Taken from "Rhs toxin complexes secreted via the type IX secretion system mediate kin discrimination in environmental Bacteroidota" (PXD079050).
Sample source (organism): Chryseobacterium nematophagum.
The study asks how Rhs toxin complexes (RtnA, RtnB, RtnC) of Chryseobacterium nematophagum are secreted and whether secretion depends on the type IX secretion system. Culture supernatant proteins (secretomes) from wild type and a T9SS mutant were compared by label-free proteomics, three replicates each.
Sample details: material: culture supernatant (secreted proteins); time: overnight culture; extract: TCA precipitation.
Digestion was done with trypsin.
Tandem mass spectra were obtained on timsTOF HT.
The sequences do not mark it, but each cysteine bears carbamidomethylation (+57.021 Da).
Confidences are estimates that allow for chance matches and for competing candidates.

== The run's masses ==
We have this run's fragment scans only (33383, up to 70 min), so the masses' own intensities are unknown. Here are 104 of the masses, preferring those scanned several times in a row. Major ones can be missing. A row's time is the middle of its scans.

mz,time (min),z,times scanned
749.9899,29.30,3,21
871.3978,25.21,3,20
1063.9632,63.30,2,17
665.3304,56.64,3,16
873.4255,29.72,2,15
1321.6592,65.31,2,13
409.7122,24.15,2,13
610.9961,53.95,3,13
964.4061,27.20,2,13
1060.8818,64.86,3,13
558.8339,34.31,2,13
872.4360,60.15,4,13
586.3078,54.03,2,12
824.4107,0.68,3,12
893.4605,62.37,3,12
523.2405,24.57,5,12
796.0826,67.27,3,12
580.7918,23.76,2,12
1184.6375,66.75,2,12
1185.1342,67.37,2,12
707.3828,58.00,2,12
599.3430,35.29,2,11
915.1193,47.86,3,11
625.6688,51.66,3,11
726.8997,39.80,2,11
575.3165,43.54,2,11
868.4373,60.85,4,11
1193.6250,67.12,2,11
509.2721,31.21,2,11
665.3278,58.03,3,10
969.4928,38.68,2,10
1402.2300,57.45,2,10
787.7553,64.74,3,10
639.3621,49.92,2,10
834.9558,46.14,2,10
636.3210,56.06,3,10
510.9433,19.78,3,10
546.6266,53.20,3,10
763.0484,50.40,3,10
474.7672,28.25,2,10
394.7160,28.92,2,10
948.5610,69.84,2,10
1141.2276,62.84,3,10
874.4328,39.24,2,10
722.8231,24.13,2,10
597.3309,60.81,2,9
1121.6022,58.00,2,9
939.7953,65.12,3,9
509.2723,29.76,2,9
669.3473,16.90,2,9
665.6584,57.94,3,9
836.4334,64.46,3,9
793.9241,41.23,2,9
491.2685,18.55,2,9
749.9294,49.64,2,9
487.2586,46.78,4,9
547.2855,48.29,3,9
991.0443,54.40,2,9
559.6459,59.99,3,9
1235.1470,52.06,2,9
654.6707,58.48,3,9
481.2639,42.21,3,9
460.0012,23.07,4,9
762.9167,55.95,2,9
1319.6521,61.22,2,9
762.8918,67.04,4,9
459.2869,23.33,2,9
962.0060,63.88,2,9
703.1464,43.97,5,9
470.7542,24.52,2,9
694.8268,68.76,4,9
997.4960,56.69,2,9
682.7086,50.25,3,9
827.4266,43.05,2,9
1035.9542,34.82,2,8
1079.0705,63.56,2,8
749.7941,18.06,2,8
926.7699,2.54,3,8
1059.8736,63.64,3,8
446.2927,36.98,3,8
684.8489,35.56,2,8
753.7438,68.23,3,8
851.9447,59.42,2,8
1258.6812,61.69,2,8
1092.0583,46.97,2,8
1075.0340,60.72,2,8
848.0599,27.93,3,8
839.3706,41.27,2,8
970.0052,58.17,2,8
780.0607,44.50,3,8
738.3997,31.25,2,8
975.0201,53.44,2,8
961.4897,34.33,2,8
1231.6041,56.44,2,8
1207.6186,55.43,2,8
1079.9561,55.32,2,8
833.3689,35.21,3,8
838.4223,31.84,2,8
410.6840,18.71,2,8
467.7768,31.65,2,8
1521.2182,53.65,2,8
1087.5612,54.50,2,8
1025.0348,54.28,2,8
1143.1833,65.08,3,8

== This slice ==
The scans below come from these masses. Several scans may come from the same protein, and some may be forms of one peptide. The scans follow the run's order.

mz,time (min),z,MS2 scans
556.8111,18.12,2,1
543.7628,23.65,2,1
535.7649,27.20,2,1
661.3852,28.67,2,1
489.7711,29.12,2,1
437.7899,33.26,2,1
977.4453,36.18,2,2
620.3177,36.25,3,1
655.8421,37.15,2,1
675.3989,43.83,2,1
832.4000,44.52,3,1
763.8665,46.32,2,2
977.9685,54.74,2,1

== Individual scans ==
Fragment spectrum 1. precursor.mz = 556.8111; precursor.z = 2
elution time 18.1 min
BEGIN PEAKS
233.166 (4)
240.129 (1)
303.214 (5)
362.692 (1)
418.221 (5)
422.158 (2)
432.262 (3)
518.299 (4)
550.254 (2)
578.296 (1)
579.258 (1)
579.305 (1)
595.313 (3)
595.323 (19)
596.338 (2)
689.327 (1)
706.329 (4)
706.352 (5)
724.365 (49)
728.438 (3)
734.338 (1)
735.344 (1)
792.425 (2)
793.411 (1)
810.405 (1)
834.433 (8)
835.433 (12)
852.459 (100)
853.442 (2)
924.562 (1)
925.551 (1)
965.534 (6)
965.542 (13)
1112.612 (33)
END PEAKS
Likeliest peptide: FIKEYEKR
Estimated confidence: 99%
Matched peaks:
m/z 852.46: y6+
m/z 724.37: y5+
m/z 1112.61: prec+
m/z 595.32: y4+
m/z 965.54: y7+
m/z 835.43: y6-NH3+
m/z 303.21: y2+
m/z 418.22: y6-NH3++
m/z 706.35: y5-H2O+
m/z 518.30: b4+
m/z 233.17: a2+
m/z 432.26: y3+
m/z 550.25: int. KEYE
m/z 422.16: int. EYE
m/z 578.30: y4-NH3+
m/z 810.41: b6+

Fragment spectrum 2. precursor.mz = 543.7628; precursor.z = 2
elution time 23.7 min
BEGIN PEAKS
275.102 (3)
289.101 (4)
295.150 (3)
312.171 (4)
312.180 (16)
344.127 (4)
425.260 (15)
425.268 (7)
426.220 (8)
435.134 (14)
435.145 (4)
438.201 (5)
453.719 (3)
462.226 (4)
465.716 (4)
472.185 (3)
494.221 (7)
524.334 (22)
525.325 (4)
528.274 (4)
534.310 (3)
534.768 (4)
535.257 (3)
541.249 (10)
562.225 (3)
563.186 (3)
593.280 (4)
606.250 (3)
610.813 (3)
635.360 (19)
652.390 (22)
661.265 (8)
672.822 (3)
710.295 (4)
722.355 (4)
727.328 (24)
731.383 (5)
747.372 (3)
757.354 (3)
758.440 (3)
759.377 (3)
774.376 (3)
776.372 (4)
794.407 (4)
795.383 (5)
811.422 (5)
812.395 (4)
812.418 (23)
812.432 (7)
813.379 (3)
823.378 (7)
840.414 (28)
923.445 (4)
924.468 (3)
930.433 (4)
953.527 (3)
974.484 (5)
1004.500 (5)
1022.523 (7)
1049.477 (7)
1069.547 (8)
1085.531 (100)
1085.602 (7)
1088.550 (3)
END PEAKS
Likeliest peptide: VM(+15.99)IWDHNR
Estimated confidence: 98%
Matched peaks:
m/z 840.41: y6+
m/z 727.33: y5+
m/z 541.25: y4+
m/z 426.22: y3+
m/z 494.22: y7++
m/z 823.38: y6-NH3+
m/z 710.30: y5-NH3+
m/z 923.45: y7-CH4SO+
m/z 462.23: y7-CH4SO++
m/z 535.26: prec-NH3++

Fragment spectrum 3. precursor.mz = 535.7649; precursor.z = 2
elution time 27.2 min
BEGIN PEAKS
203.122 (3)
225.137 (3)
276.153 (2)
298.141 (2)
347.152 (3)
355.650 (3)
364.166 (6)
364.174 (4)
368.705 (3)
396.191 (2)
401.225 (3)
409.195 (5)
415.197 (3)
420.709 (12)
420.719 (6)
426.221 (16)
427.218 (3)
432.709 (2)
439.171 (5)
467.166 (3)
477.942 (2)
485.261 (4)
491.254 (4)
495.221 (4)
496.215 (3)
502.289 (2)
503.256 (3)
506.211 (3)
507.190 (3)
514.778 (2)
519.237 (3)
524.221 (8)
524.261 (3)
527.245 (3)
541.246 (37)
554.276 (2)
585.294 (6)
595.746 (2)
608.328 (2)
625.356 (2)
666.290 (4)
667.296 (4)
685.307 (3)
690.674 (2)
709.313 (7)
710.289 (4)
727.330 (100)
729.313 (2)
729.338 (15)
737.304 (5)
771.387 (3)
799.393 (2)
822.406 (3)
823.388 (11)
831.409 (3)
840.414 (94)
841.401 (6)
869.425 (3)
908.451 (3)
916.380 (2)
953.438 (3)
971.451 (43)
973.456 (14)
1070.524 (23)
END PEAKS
Against scan 2, the neutral mass is about 16.00 Da lighter. Shared peaks include scan 2's y3+, y4+, y5+ and y6+.
Likeliest peptide: VMIWDHNR
Estimated confidence: 99%
Matched peaks:
m/z 727.33: y5+
m/z 840.41: y6+
m/z 971.45: y7+
m/z 541.25: y4+
m/z 1070.52: prec+
m/z 426.22: y3+
m/z 420.71: y6++
m/z 823.39: y6-NH3+
m/z 524.22: y4-NH3+
m/z 709.31: y5-H2O+
m/z 364.17: y5++
m/z 439.17: int. WDH
m/z 409.20: y3-NH3+
m/z 953.44: y7-H2O+
m/z 203.12: a2+
m/z 415.20: int. IWD
m/z 355.65: y5-NH3++
m/z 822.41: y6-H2O+
m/z 527.25: prec-NH3++

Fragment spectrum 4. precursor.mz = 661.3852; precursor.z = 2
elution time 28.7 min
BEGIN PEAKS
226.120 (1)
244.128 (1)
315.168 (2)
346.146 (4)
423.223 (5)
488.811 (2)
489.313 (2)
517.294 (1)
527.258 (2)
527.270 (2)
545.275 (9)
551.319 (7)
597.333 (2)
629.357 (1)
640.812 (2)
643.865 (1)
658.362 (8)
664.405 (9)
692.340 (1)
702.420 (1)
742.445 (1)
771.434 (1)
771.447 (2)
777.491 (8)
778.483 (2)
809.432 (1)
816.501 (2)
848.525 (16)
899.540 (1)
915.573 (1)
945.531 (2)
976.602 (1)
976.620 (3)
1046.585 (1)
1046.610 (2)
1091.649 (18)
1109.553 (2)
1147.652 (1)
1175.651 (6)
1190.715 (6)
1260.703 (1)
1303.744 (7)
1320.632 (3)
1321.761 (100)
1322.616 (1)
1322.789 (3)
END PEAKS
Likeliest peptide: MVDKAIIKFEK
Estimated confidence: 99%
Matched peaks:
m/z 1321.76: prec+
m/z 1091.65: y9+
m/z 848.53: y7+
m/z 664.41: y5+
m/z 545.28: b5+
m/z 777.49: y6+
m/z 658.36: b6+
m/z 551.32: y4+
m/z 1190.72: y10+
m/z 1175.65: b10+
m/z 423.22: y3+
m/z 346.15: b3+
m/z 976.62: y8+
m/z 771.45: b7+
m/z 527.27: b5-H2O+
m/z 1046.61: b9+
m/z 315.17: int. DKA
m/z 488.81: y8++
m/z 899.54: b8+
m/z 1147.65: a10+
m/z 244.13: int. DK

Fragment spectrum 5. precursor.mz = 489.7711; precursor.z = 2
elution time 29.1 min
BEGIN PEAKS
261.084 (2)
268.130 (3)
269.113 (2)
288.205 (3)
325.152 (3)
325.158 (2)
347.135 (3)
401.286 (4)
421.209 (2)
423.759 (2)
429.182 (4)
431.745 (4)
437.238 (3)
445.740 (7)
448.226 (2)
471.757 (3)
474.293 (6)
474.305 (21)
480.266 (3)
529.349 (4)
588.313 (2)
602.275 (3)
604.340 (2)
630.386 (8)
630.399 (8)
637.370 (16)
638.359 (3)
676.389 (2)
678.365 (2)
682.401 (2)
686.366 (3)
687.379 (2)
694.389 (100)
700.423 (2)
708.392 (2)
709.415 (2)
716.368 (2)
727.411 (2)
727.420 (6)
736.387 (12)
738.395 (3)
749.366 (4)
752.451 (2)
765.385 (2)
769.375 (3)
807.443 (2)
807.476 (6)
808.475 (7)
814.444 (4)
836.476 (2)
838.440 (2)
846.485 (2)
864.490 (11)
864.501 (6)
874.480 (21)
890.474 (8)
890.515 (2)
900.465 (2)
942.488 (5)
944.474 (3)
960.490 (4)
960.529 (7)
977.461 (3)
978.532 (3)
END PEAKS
Likeliest peptide: NGLGYTVVR
Estimated confidence: 99%
Matched peaks:
m/z 694.39: y6+
m/z 474.31: y4+
m/z 637.37: y5+
m/z 864.49: y8+
m/z 807.48: y7+
m/z 325.15: b4-NH3+
m/z 268.13: b3-NH3+
m/z 846.49: y8-H2O+
m/z 676.39: y6-H2O+
m/z 421.21: int. GYTV

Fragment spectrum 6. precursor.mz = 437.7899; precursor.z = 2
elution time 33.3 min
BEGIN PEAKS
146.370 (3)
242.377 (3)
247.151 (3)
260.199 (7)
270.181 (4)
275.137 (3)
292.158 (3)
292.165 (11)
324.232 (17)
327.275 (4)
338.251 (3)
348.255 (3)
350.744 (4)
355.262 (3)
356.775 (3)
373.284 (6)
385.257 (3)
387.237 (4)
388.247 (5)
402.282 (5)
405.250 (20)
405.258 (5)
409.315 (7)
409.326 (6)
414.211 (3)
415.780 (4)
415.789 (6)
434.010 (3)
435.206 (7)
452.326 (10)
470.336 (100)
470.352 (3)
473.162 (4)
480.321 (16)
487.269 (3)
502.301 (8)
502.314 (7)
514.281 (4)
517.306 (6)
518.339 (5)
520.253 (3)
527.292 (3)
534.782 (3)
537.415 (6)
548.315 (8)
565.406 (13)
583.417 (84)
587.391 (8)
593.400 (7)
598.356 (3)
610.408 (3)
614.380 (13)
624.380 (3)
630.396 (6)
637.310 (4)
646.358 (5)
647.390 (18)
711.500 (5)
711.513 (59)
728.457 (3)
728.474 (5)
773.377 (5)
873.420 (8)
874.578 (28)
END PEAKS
Likeliest peptide: YKIPLIK
Estimated confidence: 99%
Matched peaks:
m/z 470.34: y4+
m/z 583.42: y5+
m/z 711.51: y6+
m/z 874.58: prec+
m/z 405.25: b3+
m/z 292.17: b2+
m/z 452.33: y4-H2O+
m/z 502.30: b4+
m/z 260.20: y2+
m/z 373.28: y3+
m/z 728.47: b6+
m/z 387.24: b3-H2O+
m/z 275.14: b2-NH3+
m/z 598.36: b5-NH3+

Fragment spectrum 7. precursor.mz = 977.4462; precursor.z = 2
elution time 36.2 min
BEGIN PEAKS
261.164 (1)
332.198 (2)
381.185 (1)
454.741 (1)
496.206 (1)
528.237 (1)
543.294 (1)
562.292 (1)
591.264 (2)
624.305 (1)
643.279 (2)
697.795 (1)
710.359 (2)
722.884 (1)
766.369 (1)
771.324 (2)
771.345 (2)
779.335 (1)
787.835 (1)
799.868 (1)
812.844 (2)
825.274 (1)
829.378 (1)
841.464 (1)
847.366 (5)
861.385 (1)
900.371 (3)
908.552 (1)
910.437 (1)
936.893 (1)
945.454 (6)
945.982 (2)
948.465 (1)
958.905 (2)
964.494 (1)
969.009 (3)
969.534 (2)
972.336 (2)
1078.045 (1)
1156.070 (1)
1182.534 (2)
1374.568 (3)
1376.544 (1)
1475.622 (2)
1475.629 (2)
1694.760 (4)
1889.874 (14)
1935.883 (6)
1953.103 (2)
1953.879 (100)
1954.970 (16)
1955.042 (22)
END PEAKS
Likeliest peptide: FLAFTEGCKEQFDM(+15.99)SK
Estimated confidence: 90%
Matched peaks:
m/z 1953.88: prec+
m/z 847.37: y14++
m/z 1374.57: y11+
m/z 900.37: y7+
m/z 1475.62: y12+
m/z 332.20: b3+
m/z 643.28: y5+
m/z 771.32: y6+
m/z 562.29: b5-H2O+
m/z 381.19: y3+
m/z 261.16: b2+
m/z 496.21: y4+
m/z 766.37: b7+

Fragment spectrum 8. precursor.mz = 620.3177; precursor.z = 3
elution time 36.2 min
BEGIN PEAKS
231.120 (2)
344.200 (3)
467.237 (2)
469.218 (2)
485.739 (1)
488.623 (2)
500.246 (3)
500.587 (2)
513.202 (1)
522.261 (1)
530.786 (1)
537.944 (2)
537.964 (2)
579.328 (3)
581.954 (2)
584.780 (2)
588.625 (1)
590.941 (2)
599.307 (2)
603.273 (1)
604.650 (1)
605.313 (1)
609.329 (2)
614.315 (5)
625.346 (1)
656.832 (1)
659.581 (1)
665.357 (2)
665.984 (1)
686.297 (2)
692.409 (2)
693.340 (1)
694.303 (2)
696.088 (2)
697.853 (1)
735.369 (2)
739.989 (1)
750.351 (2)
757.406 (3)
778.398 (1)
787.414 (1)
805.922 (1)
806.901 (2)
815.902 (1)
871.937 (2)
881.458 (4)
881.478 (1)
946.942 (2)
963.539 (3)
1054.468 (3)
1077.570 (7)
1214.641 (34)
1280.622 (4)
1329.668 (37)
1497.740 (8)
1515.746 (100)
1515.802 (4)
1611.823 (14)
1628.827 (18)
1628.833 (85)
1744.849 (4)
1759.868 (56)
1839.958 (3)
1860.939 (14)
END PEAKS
Relative to scan 3, the neutral mass is about 788.42 Da heavier. Shifted by that mass: scan 3's y3+ to 1214.64 (y9+ here), y4+ to 1329.67 (y10+ here), y5+ to 1515.75 (y11+ here), y6+ to 1628.83 (y12+ here), y7+ to 1759.87 (y13+ here).
Likeliest peptide: VMIWDHNRDLIYQR
Estimated confidence: 99%
Matched peaks:
m/z 1515.75: y11+
m/z 1759.87: y13+
m/z 1329.67: y10+
m/z 1214.64: y9+
m/z 1628.83: y12+
m/z 1497.74: y11-H2O+
m/z 1077.57: y8+
m/z 614.32: prec-H2O+++
m/z 1280.62: b10+
m/z 963.54: y7+
m/z 344.20: b3+
m/z 579.33: y4+
m/z 692.41: y5+
m/z 231.12: b2+
m/z 599.31: y9-NH3++
m/z 530.79: y8-NH3++

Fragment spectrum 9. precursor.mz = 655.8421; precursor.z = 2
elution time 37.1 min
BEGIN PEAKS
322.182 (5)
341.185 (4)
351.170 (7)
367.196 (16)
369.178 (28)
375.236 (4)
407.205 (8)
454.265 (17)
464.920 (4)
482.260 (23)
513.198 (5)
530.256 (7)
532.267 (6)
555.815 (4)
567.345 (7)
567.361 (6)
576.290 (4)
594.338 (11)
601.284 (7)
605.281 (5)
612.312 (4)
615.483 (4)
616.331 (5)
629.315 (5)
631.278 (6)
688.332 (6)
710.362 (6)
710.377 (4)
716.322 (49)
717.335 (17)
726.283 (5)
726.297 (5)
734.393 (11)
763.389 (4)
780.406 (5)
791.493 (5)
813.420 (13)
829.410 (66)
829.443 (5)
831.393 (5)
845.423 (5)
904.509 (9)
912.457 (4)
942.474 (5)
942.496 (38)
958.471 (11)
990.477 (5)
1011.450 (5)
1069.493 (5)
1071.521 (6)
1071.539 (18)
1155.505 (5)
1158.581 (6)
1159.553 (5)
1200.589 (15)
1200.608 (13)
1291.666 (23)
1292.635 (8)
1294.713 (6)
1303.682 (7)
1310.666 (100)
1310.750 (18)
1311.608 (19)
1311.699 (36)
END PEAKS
Likeliest peptide: (-17.03)-QKEIIDAYYGK
Estimated confidence: 99%
Matched peaks:
m/z 1310.67: prec+
m/z 829.41: y7+
m/z 716.32: y6+
m/z 942.50: y8+
m/z 369.18: b3+
m/z 482.26: b4+
m/z 1071.54: y9+
m/z 454.27: a4+
m/z 367.20: y3+
m/z 530.26: y4+
m/z 351.17: b3-H2O+
m/z 513.20: int. DAYY
m/z 710.38: b6+
m/z 341.19: a3+
m/z 763.39: b7-H2O+

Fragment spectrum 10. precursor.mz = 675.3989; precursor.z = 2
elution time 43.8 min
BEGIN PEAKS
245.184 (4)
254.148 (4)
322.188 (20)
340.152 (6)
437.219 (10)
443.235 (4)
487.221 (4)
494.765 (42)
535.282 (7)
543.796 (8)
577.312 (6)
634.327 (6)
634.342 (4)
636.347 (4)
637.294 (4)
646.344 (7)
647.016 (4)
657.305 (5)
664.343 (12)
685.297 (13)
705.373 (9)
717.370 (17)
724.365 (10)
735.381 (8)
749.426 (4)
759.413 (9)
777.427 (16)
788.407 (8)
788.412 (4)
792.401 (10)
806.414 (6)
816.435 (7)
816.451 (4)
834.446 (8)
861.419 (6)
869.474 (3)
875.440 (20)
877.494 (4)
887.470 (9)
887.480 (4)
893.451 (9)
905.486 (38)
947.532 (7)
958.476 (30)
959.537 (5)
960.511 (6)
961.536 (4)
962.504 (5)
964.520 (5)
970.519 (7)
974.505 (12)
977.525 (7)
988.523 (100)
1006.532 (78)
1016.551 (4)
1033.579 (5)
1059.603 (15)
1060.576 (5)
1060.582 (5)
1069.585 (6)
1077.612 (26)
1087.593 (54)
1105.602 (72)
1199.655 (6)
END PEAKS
Likeliest peptide: LSAPAHSIQTVIL
Estimated confidence: 99%
Matched peaks:
m/z 988.52: b10-H2O+
m/z 1006.53: b10+
m/z 1105.60: b11+
m/z 1087.59: b11-H2O+
m/z 494.77: b10-H2O++
m/z 905.49: b9+
m/z 1077.61: a11+
m/z 777.43: b8+
m/z 664.34: b7+
m/z 887.47: b9-H2O+
m/z 759.41: b8-H2O+
m/z 577.31: b6+
m/z 634.33: int. PAHSIQ
m/z 245.18: y2+
m/z 254.15: b3-H2O+
m/z 636.35: a7+
m/z 877.49: a9+

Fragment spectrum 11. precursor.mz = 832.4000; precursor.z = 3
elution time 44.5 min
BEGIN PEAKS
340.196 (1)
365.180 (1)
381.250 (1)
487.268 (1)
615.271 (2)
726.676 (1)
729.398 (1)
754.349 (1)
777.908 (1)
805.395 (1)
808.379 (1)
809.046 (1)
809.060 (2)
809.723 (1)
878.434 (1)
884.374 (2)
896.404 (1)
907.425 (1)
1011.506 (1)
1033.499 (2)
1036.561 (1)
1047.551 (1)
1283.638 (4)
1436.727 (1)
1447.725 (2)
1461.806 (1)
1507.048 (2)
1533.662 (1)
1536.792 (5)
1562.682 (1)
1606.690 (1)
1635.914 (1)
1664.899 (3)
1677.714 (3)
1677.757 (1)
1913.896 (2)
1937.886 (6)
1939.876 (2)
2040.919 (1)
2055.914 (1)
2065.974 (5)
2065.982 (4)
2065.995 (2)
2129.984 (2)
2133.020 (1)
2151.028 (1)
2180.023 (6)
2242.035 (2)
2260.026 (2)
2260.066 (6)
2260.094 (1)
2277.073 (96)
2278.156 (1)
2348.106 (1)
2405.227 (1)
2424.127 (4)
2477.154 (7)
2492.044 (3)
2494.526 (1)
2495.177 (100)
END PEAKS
Likeliest peptide: AFPNKFLAFTEGCKEQFDMSK
Estimated confidence: 99%
Matched peaks:
m/z 2495.18: prec+
m/z 2277.07: y19+
m/z 1937.89: y16+
m/z 2180.02: y18+
m/z 2065.97: y17+
m/z 2424.13: y20+
m/z 1677.71: y14+
m/z 1033.50: y17++
m/z 2260.03: y19-NH3+
m/z 884.37: y7+
m/z 615.27: y10++
m/z 1606.69: y13+
m/z 340.20: int. PNK
m/z 365.18: y3+
m/z 487.27: int. FPNK
m/z 1036.56: b9+

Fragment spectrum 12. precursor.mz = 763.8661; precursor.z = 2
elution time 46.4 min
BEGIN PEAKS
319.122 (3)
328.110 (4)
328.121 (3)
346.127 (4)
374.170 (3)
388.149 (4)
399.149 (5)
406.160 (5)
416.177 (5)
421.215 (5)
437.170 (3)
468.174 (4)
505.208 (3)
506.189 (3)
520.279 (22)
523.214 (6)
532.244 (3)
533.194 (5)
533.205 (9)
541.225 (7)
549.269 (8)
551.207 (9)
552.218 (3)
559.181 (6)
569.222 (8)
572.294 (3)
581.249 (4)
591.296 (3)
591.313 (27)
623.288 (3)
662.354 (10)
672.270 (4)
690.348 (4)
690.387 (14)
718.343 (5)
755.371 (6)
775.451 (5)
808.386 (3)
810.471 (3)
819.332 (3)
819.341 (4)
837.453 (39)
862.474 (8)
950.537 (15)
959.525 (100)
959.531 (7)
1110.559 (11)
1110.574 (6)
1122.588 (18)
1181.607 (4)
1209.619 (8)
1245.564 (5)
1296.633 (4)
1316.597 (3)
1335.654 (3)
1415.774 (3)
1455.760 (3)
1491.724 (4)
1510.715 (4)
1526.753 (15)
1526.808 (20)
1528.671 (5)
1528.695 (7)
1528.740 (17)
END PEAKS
Likeliest peptide: ETDACIFVAPEFK
Estimated confidence: 99%
Matched peaks:
m/z 837.45: y7+
m/z 591.31: y5+
m/z 520.28: y4+
m/z 950.54: y8+
m/z 690.39: y6+
m/z 1110.56: y9+
m/z 559.18: b5-H2O+
m/z 399.15: b4-H2O+
m/z 672.27: b6-H2O+
m/z 1296.63: y11+
m/z 346.13: b3+
m/z 1181.61: y10+
m/z 819.33: b7-H2O+
m/z 374.17: int. PEF

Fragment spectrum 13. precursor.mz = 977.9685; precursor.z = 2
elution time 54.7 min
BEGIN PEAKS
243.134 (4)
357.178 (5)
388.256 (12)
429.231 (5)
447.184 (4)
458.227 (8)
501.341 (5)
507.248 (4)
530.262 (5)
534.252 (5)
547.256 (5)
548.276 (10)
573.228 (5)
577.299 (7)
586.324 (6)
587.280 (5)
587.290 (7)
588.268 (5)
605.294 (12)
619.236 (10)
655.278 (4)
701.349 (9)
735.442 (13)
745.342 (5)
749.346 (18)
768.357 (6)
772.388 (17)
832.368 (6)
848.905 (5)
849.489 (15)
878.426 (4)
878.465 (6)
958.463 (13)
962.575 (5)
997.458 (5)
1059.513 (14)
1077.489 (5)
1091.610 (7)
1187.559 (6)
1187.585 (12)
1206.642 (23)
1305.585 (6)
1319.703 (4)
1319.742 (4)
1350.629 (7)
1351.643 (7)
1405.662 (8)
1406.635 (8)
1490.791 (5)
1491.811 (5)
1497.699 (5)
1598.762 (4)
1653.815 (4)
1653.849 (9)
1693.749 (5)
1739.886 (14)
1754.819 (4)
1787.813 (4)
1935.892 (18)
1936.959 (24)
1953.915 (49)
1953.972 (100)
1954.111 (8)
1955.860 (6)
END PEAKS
Likeliest peptide: LENTFYQTWADYYIK
Estimated confidence: 99%
Matched peaks:
m/z 749.35: y11++
m/z 772.39: y6+
m/z 1059.51: y8+
m/z 958.46: y7+
m/z 605.29: b5+
m/z 1187.59: y9+
m/z 701.35: y5+
m/z 458.23: b4+
m/z 1351.64: y10+ isotope
m/z 1350.63: y10+
m/z 577.30: a5+
m/z 768.36: b6+
m/z 586.32: y4+
m/z 530.26: y8++
m/z 588.27: b5-NH3+
m/z 357.18: b3+
m/z 1497.70: y11+
m/z 587.28: b5-H2O+
m/z 997.46: b8+
m/z 1598.76: y12+
m/z 243.13: b2+

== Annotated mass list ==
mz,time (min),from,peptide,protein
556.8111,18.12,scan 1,FIKEYEKR,Glycosyl hydrolase (A0A3M7LFC3)
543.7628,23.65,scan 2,VM(+15.99)IWDHNR,Glycosyl hydrolase (A0A3M7LFC3)
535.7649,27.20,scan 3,VMIWDHNR,Glycosyl hydrolase (A0A3M7LFC3)
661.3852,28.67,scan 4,MVDKAIIKFEK,Glycosyl hydrolase (A0A3M7LFC3)
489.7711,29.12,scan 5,NGLGYTVVR,Glycosyl hydrolase (A0A3M7LFC3)
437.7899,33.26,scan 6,YKIPLIK,Glycosyl hydrolase (A0A3M7LFC3)
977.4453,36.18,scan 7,FLAFTEGCKEQFDM(+15.99)SK,Glycosyl hydrolase (A0A3M7LFC3)
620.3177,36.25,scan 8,VMIWDHNRDLIYQR,Glycosyl hydrolase (A0A3M7LFC3)
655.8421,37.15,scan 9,(-17.03)-QKEIIDAYYGK,Glycosyl hydrolase (A0A3M7LFC3)
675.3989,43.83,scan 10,LSAPAHSIQTVIL,Glycosyl hydrolase (A0A3M7LFC3)
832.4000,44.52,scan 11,AFPNKFLAFTEGCKEQFDMSK,Glycosyl hydrolase (A0A3M7LFC3)
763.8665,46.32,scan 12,ETDACIFVAPEFK,Glycosyl hydrolase (A0A3M7LFC3)
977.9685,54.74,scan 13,LENTFYQTWADYYIK,Glycosyl hydrolase (A0A3M7LFC3)

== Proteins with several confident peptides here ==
- Scans 1, 2, 3, 4, 5, 6, 7, 8, 9, 10, 11, 12 and 13: 12 peptides of Glycosyl hydrolase (D1632_09990, A0A3M7LFC3). These scans cover residues 46-56, 62-74, 101-120, 154-160, 195-217, 268-281, 322-342 and 469-481 of its 481 residues.